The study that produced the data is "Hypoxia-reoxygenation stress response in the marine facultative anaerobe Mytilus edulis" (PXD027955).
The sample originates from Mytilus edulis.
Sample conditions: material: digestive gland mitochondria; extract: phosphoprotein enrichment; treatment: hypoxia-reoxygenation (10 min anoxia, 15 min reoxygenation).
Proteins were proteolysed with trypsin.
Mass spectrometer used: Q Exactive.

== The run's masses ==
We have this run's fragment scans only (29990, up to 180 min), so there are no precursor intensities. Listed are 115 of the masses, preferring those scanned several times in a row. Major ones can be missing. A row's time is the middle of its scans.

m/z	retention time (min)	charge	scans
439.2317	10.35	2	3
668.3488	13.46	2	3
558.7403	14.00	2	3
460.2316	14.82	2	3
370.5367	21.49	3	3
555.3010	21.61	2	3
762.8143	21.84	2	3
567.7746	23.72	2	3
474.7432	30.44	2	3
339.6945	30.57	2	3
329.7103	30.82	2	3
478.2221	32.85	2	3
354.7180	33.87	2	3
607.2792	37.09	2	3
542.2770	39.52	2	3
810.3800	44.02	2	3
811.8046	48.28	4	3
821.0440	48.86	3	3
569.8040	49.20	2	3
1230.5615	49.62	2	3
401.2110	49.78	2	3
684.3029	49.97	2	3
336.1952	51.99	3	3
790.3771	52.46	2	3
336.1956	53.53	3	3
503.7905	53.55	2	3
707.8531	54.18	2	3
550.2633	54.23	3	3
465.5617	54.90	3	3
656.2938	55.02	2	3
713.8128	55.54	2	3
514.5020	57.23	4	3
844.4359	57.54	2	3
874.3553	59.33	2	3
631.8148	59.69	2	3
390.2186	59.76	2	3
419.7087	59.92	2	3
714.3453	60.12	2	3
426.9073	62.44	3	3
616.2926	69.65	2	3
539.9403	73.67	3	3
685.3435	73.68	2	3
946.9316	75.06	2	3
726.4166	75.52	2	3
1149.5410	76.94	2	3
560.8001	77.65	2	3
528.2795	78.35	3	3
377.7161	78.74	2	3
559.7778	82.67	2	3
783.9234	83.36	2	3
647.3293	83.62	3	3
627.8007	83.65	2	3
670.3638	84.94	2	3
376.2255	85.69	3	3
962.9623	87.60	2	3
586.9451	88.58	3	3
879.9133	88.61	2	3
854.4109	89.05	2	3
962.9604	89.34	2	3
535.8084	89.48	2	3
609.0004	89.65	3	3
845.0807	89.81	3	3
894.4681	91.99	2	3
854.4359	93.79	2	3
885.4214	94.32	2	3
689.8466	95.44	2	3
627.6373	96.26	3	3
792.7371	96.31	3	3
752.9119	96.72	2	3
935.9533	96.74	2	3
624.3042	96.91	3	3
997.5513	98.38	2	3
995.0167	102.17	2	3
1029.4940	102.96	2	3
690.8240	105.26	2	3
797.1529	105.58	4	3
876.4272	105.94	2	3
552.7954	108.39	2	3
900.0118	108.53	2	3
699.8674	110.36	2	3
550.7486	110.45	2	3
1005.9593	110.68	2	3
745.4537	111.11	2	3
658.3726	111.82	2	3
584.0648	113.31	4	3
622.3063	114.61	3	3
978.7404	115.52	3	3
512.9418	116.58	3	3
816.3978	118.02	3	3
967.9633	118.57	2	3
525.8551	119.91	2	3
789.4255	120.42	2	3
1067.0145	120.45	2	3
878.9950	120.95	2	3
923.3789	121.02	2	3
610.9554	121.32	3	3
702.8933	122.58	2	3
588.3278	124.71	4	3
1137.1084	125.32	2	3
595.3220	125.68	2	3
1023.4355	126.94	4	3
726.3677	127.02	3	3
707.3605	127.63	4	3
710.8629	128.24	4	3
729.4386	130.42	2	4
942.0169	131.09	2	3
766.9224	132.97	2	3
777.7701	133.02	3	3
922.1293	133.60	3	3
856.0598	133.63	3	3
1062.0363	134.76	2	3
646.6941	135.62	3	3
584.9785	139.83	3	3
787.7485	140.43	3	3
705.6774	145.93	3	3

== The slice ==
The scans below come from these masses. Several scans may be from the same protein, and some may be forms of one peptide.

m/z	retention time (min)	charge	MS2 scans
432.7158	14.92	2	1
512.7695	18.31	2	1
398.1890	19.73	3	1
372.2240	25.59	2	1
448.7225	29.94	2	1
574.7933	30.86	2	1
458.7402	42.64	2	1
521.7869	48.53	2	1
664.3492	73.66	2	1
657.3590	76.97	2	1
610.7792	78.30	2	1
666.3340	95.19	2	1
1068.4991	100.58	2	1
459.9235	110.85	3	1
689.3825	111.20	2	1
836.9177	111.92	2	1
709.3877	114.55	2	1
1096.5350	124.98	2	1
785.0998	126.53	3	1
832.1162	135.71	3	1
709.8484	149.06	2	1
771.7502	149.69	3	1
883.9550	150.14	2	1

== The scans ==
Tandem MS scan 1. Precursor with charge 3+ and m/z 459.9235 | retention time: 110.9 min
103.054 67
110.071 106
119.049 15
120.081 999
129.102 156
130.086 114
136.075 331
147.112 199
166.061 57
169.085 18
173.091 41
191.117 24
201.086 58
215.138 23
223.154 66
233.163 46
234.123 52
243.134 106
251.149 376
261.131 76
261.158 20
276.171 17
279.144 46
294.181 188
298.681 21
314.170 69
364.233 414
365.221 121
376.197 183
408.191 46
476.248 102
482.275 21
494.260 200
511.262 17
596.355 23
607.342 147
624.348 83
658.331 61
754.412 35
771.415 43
Suggested sequence: IHIPYFIEAFK
Est. probability: 99%
Identified fragments: Imm-H 110.07; Imm-F 120.08; y1-H2O 129.10; y1-NH3 130.09; Imm-Y 136.08; y1 147.11; EA-CO internal 173.09; EA internal 201.09; IE-CO internal 215.14; a2 223.15; FI-CO internal 233.16; IE internal 243.13; b2 251.15; FI internal 261.16; y2-H2O 276.17; y2 294.18; IEA internal 314.17; b3 364.23; y3 365.22; PYF internal 408.19; y4-H2O 476.25; y4 494.26; HIPY internal 511.26; a5 596.36; y5 607.34; b5 624.35; y6 754.41; b6 771.42

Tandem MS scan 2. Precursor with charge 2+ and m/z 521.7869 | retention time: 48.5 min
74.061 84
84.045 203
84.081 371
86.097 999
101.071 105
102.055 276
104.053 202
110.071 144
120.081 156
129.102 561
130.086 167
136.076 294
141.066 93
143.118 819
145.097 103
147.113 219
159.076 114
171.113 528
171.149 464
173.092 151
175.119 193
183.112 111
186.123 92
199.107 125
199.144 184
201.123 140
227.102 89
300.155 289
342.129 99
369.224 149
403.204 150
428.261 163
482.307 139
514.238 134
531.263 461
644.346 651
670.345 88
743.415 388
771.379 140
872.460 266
Suggested sequence: GLEVIQNNR
Est. probability: 99%
Identified fragments: Imm-E-H2O 84.05; Imm-L/I 86.10; Imm-Q 101.07; Imm-E 102.06; a2 143.12; b2 171.11; y1 175.12; b3 300.16; y3 403.20; y4-NH3 514.24; y4 531.26; y5 644.35; y6 743.42; y7 872.46

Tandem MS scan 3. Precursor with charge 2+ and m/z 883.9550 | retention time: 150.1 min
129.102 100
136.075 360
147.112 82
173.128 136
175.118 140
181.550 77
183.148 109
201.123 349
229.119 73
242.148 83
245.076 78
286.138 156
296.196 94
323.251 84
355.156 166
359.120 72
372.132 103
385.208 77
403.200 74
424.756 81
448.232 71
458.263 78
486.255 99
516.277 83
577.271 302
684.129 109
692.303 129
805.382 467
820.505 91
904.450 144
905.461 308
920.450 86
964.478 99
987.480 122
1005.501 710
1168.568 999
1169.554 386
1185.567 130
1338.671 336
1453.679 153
Suggested sequence: LSLDGLYTVLDELC(cam)R
Est. probability: 99%
Identified fragments: Imm-Y 136.08; a2 173.13; y1 175.12; b2 201.12; LD internal 229.12; DE internal 245.08; LDG internal 286.14; b3-H2O 296.20; y3 448.23; a5 458.26; b5 486.26; y4 577.27; y5 692.30; y6 805.38; y7 904.45; y8-H2O 987.48; y8 1005.50; y9 1168.57; y11 1338.67; y12 1453.68

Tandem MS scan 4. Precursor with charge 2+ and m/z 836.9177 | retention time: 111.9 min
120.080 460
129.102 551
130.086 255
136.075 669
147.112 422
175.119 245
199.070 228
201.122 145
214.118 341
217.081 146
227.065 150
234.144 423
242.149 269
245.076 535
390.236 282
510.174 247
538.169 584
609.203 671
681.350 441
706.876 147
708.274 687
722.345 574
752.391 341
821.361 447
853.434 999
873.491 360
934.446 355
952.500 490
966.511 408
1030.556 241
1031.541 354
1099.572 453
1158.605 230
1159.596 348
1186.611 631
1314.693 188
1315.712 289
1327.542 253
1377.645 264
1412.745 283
Suggested sequence: EDLQSFVTAYQATAK selected as M+1
Est. probability: 99%
Identified fragments: Imm-F 120.08; y1-H2O 129.10; y1-NH3 130.09; Imm-Y 136.08; y1 147.11; y2-NH3 201.12; a2 217.08; b2-H2O 227.07; LQ internal 242.15; b2 245.08; y4 390.24; y6 681.35; y7 752.39; y8 853.43; y9 952.50; y10 1099.57; y11 1186.61; y12 1314.69

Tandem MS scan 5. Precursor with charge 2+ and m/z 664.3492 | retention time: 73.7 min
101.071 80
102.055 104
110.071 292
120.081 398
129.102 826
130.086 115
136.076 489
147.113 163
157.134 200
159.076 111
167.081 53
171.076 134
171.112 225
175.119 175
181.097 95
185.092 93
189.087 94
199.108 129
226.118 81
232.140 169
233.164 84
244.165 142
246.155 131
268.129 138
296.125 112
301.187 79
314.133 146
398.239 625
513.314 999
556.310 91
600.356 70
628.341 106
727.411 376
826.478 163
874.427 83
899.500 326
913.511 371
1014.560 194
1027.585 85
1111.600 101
Suggested sequence: TDPTSVVDPQLR
Est. probability: 99%
Identified fragments: Imm-Q 101.07; y1 175.12; a2 189.09; b3-H2O 296.13; b3 314.13; y4 513.31; y10²⁺ 556.31; y5 628.34; y6 727.41; y7 826.48; y8 913.51; y9 1014.56; y10 1111.60

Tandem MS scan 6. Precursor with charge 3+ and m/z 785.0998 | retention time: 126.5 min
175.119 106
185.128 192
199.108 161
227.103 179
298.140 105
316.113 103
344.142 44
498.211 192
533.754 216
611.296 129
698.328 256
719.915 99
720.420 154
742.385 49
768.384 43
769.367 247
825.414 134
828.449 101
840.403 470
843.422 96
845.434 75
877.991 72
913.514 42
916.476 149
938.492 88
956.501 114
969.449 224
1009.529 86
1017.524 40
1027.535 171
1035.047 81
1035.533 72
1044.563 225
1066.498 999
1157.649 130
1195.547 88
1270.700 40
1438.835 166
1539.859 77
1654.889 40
Suggested sequence: ALVDEAVDTPALIKAEEEGILR selected as M+1
Est. probability: 90%
Identified fragments: y1 175.12; b2 185.13; DEA internal 316.11; VDE internal 344.14; y13²⁺ 719.92; y13²⁺ 13C 720.42; y7 845.43; y8 916.48; y9-NH3 1027.54; y19²⁺ 1035.05; y9 1044.56; y10 1157.65; y13 1438.84; y14 1539.86; y15 1654.89

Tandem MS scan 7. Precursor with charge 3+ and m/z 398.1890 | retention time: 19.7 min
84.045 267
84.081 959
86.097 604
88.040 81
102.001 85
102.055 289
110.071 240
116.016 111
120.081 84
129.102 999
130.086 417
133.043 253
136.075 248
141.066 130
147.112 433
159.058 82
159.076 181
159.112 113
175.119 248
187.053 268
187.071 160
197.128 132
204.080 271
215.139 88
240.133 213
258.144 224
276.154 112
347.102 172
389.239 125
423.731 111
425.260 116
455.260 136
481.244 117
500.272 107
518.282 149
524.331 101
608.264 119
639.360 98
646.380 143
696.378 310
Suggested sequence: C(cam)ADAEKEIEK
Est. probability: 99%
Identified fragments: Imm-E-H2O 84.05; Imm-K-NH3 84.08; Imm-L/I 86.10; Imm-D 88.04; Imm-E 102.06; y1-H2O 129.10; y1-NH3 130.09; a1 133.04; y1 147.11; a2 204.08; y2-H2O 258.14; y2 276.15; b3 347.10; y3 389.24; y7²⁺ 423.73; y8²⁺ 481.24; y4-H2O 500.27; y4 518.28; y5 646.38

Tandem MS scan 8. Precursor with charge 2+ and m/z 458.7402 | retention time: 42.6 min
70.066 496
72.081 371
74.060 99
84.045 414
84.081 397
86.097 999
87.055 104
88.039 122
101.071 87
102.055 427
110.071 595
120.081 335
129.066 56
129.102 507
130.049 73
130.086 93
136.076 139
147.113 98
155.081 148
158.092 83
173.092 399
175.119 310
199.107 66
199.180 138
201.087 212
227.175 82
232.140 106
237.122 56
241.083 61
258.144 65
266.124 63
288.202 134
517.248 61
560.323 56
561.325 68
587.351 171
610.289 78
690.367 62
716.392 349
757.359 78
Suggested sequence: AEEEGILR
Est. probability: 95%
Identified fragments: Imm-E-H2O 84.05; Imm-L/I 86.10; Imm-E 102.06; y1-NH3 158.09; a2 173.09; y1 175.12; b2 201.09; y2 288.20; y5 587.35; y6 716.39

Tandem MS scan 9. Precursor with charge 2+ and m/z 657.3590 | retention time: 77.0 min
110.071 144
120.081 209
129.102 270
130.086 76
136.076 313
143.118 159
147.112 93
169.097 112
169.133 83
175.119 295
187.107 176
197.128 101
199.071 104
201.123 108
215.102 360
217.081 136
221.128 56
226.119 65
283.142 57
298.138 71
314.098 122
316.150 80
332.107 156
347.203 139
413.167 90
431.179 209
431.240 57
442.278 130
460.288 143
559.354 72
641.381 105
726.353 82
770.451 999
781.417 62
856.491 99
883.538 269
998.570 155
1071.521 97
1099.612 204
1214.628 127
Suggested sequence: VDTDINPVLATR
Est. probability: 98%
Identified fragments: PV-CO internal 169.13; y1 175.12; a2 187.11; PV internal 197.13; DT-H2O internal 199.07; b2 215.10; DT internal 217.08; b3-H2O 298.14; DTD-H2O internal 314.10; b3 316.15; DTD internal 332.11; y3 347.20; b4-H2O 413.17; b4 431.18; y8²⁺ 442.28; y4 460.29; y5 559.35; y7 770.45; y8 883.54; y9 998.57; y10 1099.61; y11 1214.63

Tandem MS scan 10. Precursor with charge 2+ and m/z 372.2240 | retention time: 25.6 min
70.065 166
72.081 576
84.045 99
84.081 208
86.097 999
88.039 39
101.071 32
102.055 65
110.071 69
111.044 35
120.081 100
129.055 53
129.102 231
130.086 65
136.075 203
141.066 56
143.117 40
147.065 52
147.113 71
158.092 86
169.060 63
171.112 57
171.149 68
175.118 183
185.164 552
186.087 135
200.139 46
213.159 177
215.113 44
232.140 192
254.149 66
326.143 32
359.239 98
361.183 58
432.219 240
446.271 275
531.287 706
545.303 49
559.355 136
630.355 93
Suggested sequence: LVVAEGR
Est. probability: 99%
Identified fragments: Imm-V 72.08; Imm-E-H2O 84.05; Imm-L/I 86.10; Imm-E 102.06; VA-CO internal 143.12; y1-NH3 158.09; VA internal 171.11; y1 175.12; a2 185.16; b2 213.16; y2-NH3 215.11; y2 232.14; y3 361.18; y4 432.22; y5 531.29; y6 630.36

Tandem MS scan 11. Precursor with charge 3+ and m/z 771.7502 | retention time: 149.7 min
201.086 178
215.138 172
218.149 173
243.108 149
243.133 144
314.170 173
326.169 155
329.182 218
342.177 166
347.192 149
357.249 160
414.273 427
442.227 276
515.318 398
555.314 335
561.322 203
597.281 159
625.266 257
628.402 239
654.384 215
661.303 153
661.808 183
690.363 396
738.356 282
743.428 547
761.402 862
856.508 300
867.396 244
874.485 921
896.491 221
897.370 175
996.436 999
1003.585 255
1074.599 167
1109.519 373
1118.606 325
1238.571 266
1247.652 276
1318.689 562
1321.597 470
Suggested sequence: IQEALVNQVAEDFIDITGPLK
Est. probability: 98%
Identified fragments: EAL internal 314.17; VNQ internal 342.18; y3 357.25; y4 414.27; b4 442.23; y5 515.32; b5 555.31; y6 628.40; b6 654.38; y7 743.43; y8 856.51; b8 896.49; y9 1003.59; y10 1118.61; y11 1247.65; y12 1318.69

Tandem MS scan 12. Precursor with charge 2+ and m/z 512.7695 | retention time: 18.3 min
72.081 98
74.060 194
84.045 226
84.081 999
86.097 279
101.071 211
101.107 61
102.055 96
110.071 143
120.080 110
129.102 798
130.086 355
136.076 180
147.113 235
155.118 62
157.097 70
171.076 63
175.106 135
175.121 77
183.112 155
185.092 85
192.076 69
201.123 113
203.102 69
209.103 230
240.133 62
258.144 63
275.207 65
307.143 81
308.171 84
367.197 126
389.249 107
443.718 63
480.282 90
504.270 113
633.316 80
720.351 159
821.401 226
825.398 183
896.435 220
Suggested sequence: KASEELGYK
Est. probability: 99%
Identified fragments: Imm-E-H2O 84.05; Imm-K-NH3 84.08; Imm-L/I 86.10; a1 101.11; Imm-E 102.06; y1-H2O 129.10; y1-NH3 130.09; Imm-Y 136.08; y1 147.11; b2-NH3 183.11; y3 367.20; y4 480.28; y6-H2O 720.35; y7 825.40; y8 896.44

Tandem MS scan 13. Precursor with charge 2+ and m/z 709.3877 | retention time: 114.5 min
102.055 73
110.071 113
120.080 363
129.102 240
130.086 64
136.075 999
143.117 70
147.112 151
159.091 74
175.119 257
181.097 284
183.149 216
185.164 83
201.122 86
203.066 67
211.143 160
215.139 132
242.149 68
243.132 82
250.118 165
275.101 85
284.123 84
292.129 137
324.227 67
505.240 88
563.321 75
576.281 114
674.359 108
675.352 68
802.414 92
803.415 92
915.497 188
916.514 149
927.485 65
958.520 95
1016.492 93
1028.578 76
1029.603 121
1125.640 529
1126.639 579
Suggested sequence: YQPLLQVVWDR selected as M+1
Est. probability: 99%
Identified fragments: Imm-Y 136.08; Imm-W 159.09; y1 175.12; b2-NH3 275.10; b2 292.13; PLL internal 324.23; y9²⁺ 563.32; y5 674.36; y6 802.41; y6 13C 803.42; y7 915.50; y8 1028.58; y9 1125.64; y9 13C 1126.64

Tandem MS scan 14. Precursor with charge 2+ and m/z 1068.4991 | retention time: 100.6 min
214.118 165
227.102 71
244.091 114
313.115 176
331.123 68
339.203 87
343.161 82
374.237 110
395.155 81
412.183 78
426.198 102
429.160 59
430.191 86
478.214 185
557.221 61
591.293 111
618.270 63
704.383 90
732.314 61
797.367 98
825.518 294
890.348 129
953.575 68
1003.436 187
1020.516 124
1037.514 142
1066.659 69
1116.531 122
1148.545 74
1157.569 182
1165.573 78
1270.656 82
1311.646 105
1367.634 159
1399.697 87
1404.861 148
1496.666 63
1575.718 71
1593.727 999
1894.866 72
Suggested sequence: VNESLPESDQGFEIISEDK
Est. probability: 99%
Identified fragments: b2 214.12; PE internal 227.10; NE internal 244.09; NES-H2O internal 313.12; NES internal 331.12; b3 343.16; b4-H2O 412.18; PESD internal 429.16; b4 430.19; y4 478.21; PESDQ internal 557.22; y5 591.29; y6 704.38; y14²⁺ 797.37; y9 1037.51; y10-NH3 1148.55; y10 1165.57; y12 1367.63; y13 1496.67; y14-H2O 1575.72; y14 1593.73

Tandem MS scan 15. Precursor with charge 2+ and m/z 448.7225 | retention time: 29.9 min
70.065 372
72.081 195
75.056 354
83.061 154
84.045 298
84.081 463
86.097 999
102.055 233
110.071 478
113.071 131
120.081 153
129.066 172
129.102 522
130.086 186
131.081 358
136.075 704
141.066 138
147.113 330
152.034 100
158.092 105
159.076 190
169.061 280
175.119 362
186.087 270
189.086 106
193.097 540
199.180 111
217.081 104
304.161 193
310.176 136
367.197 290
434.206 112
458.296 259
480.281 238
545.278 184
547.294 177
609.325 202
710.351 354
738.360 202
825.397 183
Compared with scan 12, the neutral mass is about 128.09 Da lighter. The peaks in common include that scan's y1, y3, y4 and y7.
Suggested sequence: ASEELGYK
Est. probability: 99%
Identified fragments: Imm-E-H2O 84.05; Imm-K-NH3 84.08; Imm-L/I 86.10; Imm-E 102.06; y1-H2O 129.10; y1-NH3 130.09; a2 131.08; Imm-Y 136.08; b2-H2O 141.07; y1 147.11; b2 159.08; y2 310.18; y3 367.20; y4 480.28; y5 609.33; y6 738.36; y7 825.40

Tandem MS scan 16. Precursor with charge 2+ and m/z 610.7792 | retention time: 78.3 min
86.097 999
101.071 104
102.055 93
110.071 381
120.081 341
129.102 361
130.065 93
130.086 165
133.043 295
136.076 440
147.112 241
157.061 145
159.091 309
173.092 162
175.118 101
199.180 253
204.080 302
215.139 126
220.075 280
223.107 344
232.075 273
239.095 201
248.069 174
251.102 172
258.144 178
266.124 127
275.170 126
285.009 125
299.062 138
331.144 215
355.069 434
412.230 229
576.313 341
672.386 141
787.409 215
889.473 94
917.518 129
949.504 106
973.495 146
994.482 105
Suggested sequence: C(cam)SWDFLHQK
Est. probability: 99%
Identified fragments: Imm-L/I 86.10; Imm-Q 101.07; Imm-H 110.07; Imm-F 120.08; y1-H2O 129.10; y1-NH3 130.09; a1 133.04; y1 147.11; Imm-W 159.09; a2 220.08; b2 248.07; y2-NH3 258.14; HQ internal 266.12; y2 275.17; y3 412.23; y5 672.39; y6 787.41; y7 973.50

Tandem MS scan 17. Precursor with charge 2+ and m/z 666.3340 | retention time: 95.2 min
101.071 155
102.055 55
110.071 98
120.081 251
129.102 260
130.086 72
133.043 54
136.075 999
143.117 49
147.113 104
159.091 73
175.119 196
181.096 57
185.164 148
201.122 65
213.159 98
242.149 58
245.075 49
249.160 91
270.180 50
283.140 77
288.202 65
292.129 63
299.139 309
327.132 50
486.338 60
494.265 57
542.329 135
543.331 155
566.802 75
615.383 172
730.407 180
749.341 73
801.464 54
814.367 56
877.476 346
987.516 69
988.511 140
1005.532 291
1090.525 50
Suggested sequence: YYQFDEVVIR
Est. probability: 99%
Identified fragments: Imm-Q 101.07; Imm-E 102.06; Imm-F 120.08; Imm-Y 136.08; y1 175.12; VI-CO internal 185.16; VI internal 213.16; DE internal 245.08; y2 288.20; YQ internal 292.13; a2 299.14; b2 327.13; y4 486.34; y8-H2O²⁺ 494.27; y5 615.38; y6 730.41; y7 877.48; y8-H2O 987.52; y8-NH3 988.51; y8 1005.53

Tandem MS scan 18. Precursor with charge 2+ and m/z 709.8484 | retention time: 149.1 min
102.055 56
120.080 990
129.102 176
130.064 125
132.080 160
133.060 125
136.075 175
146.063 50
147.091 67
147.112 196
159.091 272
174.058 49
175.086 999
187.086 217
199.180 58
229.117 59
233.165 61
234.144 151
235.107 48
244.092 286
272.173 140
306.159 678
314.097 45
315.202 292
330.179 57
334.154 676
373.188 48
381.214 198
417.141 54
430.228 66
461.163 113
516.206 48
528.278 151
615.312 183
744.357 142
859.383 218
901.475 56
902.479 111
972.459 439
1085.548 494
Suggested sequence: FWLLDESFFSK
Est. probability: 90%
Identified fragments: Imm-E 102.06; Imm-F 120.08; y1-H2O 129.10; y1 147.11; Imm-W 159.09; LD internal 229.12; y2 234.14; SF internal 235.11; a2 306.16; b2 334.15; y3 381.21; y4 528.28; y5 615.31; y6 744.36; y7 859.38; y8 972.46; y9 1085.55

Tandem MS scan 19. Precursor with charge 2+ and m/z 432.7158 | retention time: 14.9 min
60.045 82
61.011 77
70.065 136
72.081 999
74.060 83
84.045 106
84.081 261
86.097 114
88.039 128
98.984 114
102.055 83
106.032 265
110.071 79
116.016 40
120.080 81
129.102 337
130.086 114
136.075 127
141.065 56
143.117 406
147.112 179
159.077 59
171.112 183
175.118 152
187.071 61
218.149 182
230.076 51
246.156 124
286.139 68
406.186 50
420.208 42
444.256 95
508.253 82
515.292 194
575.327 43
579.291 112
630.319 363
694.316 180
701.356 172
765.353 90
Suggested sequence: VADASVM(ox)R
Est. probability: 99%
Identified fragments: Imm-S 60.05; Imm-V 72.08; Imm-D 88.04; a2 143.12; b2 171.11; y1 175.12; b3 286.14; y4-CH4SO 444.26; y4 508.25; y5-CH4SO 515.29; y5 579.29; y6-CH4SO 630.32; y6 694.32; y7-CH4SO 701.36; y7 765.35

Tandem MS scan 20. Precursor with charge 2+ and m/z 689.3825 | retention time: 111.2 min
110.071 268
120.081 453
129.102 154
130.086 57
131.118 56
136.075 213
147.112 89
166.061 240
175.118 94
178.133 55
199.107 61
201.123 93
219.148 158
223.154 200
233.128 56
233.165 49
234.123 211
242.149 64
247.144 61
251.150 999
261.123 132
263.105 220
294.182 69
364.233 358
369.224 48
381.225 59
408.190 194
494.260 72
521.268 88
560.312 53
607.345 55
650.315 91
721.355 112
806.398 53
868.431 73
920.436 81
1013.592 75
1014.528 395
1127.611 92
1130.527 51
The same neutral mass as scan 1, in a different charge state and at about the same time. Recurring here: that scan's b2, b3, y1, y2, y4 and y5.
Suggested sequence: IHIPYFIEAFK
Est. probability: 99%
Identified fragments: Imm-H 110.07; Imm-F 120.08; y1-H2O 129.10; y1-NH3 130.09; Imm-Y 136.08; y1 147.11; a2 223.15; PY-CO internal 233.13; b2 251.15; PY internal 261.12; y2 294.18; b3 364.23; PYF internal 408.19; y4 494.26; y5 607.35; PYFIE internal 650.32; PYFIEA internal 721.36; y8 1014.53; y9 1127.61

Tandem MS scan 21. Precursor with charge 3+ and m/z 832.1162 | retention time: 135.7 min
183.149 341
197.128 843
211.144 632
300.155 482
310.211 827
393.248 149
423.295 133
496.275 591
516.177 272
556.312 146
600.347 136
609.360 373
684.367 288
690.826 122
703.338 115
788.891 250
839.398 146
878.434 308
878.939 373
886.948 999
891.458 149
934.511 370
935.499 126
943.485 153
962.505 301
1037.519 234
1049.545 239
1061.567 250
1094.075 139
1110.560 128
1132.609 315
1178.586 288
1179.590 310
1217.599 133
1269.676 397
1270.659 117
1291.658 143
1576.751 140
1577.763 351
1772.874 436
Suggested sequence: IPVIADLPVGNNLEDHLQYFVK
Est. probability: 99%
Identified fragments: a2 183.15; y3²⁺ 197.13; b2 211.14; IAD internal 300.16; b3 310.21; y3 393.25; b4 423.30; PVIAD internal 496.28; y4 556.31; b6 609.36; y5 684.37; y13²⁺ 788.89; y15-NH3²⁺ 878.43; y15-NH3²⁺ 13C 878.94; y15²⁺ 886.95; y7 934.51; y16²⁺ 943.49; y8 1049.55; y9 1178.59; y9 13C 1179.59; y10 1291.66; y13 1576.75; y15 1772.87
Another precursor seems to contribute: EM(ox)QEVETNLQEVVFDHLHAVAYQGTPLGR, 4+, precursor 832.41. Ions: y6 600.35; y9 962.51; y10 1061.57; y11 1132.61

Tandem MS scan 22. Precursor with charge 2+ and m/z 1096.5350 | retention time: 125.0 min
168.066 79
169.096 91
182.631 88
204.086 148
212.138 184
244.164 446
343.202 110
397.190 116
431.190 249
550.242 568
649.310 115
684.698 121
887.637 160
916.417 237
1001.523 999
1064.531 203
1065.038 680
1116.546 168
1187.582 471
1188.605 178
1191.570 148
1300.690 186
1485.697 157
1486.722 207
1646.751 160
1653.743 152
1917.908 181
Suggested sequence: M(ox)KPAFDWLADPAALVGSSGDK
Est. probability: 90%
Identified fragments: PA internal 169.10; b2-CH4SO 212.14; PAFD internal 431.19; y6 550.24; y7 649.31; y11 1001.52; parent-CH4SO²⁺ 1064.53; y12 1116.55; y13 1187.58

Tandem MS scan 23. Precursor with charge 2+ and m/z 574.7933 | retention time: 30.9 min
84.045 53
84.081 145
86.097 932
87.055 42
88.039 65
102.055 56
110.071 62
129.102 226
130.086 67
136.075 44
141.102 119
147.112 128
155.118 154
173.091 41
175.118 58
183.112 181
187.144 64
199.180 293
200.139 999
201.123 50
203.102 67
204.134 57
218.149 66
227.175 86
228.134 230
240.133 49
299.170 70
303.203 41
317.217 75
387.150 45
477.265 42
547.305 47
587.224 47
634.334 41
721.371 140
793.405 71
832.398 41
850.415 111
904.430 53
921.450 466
Suggested sequence: NIAESSTEVAK
Est. probability: 99%
Identified fragments: Imm-E-H2O 84.05; Imm-K-NH3 84.08; Imm-L/I 86.10; a1 87.06; Imm-E 102.06; y1-H2O 129.10; y1-NH3 130.09; y1 147.11; a2 200.14; y2-NH3 201.12; y2 218.15; b2 228.13; b3 299.17; y3 317.22; y5 547.31; y6 634.33; y7 721.37; y8-H2O 832.40; y8 850.42; y9-NH3 904.43; y9 921.45

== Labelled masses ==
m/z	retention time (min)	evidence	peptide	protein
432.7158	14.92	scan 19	VADASVM(ox)R	Glucose dehydrogenase [FAD, quinone] (A0A8S3SND2)
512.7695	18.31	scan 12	KASEELGYK	Glucose dehydrogenase [FAD, quinone] (A0A8S3SND2)
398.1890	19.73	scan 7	C(cam)ADAEKEIEK	Thioredoxin domain-containing protein (A0A8S3SY22)
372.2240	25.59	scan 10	LVVAEGR	Vinculin (A0A8S3SQS6)
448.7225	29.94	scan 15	ASEELGYK	Glucose dehydrogenase [FAD, quinone] (A0A8S3SND2)
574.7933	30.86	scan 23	NIAESSTEVAK	Vinculin (A0A8S3SQS6)
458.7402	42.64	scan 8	AEEEGILR	Vinculin (A0A8S3SQS6)
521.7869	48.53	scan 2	GLEVIQNNR	Glucose dehydrogenase [FAD, quinone] (A0A8S3SND2)
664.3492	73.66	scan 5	TDPTSVVDPQLR	a variant or close relative of Glucose dehydrogenase [FAD, quinone] (A0A8S3SND2)
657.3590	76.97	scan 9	VDTDINPVLATR	Thioredoxin domain-containing protein (A0A8S3SY22)
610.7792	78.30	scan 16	C(cam)SWDFLHQK	SMP-LTD domain-containing protein (A0A8S3SA73)
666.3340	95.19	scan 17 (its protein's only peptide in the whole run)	YYQFDEVVIR	Acidic fibroblast growth factor intracellular-binding protein,Acidic fibroblast growth factor intracellular-binding protein B (A0A8S3QYA7) (rests on one peptide)
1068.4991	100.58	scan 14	VNESLPESDQGFEIISEDK	SMP-LTD domain-containing protein (A0A8S3SA73)
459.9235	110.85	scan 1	IHIPYFIEAFK	SMP-LTD domain-containing protein (A0A8S3SA73)
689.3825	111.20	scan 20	IHIPYFIEAFK	SMP-LTD domain-containing protein (A0A8S3SA73)
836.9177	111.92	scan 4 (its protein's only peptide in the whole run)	EDLQSFVTAYQATAK selected as M+1	Acidic fibroblast growth factor intracellular-binding protein,Acidic fibroblast growth factor intracellular-binding protein B (A0A8S3QYA7) (rests on one peptide)
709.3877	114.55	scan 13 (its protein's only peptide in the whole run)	YQPLLQVVWDR selected as M+1	Acidic fibroblast growth factor intracellular-binding protein,Acidic fibroblast growth factor intracellular-binding protein B (A0A8S3QYA7) (rests on one peptide)
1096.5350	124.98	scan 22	M(ox)KPAFDWLADPAALVGSSGDK	Vinculin (A0A8S3SQS6)
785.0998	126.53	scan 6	ALVDEAVDTPALIKAEEEGILR selected as M+1	Vinculin (A0A8S3SQS6)
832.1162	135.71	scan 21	IPVIADLPVGNNLEDHLQYFVK	a variant or close relative of Glucose dehydrogenase [FAD, quinone] (A0A8S3SND2)
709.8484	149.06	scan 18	FWLLDESFFSK	ALS2 (A0A8S3QYU3)
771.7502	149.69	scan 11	IQEALVNQVAEDFIDITGPLK	Vinculin (A0A8S3SQS6)
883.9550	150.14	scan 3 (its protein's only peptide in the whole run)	LSLDGLYTVLDELC(cam)R	Vacuolar protein-sorting-associated protein 25 (A0A8S3PU87) (rests on one peptide)

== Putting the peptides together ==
- Scans 1, 14, 16 and 20: 3 peptides of SMP-LTD domain-containing protein (MEDL_28915, A0A8S3SA73). These scans cover residues 544-562, 713-721 and 738-748 of its 842 residues.
- Scans 2, 5, 12, 15, 19 and 21: 6 peptides of Glucose dehydrogenase [FAD, quinone] (MEDL_35657, A0A8S3SND2) or of its close relatives.
- Scans 4, 13 and 17: 3 peptides of Acidic fibroblast growth factor intracellular-binding protein,Acidic fibroblast growth factor intracellular-binding protein B (MEDL_15292, A0A8S3QYA7). These scans cover residues 95-104, 316-330 and 337-347 of its 362 residues.
- Scans 6, 8, 10, 11, 22 and 23: 6 peptides of Vinculin (MEDL_36897, A0A8S3SQS6). These scans cover residues 12-32, 150-156, 216-236, 341-362 and 582-592 of its 709 residues.
- Scans 7 and 9: 2 peptides of Thioredoxin domain-containing protein (MEDL_36441, A0A8S3SY22). These scans cover residues 58-67 and 1101-1112 of its 1689 residues.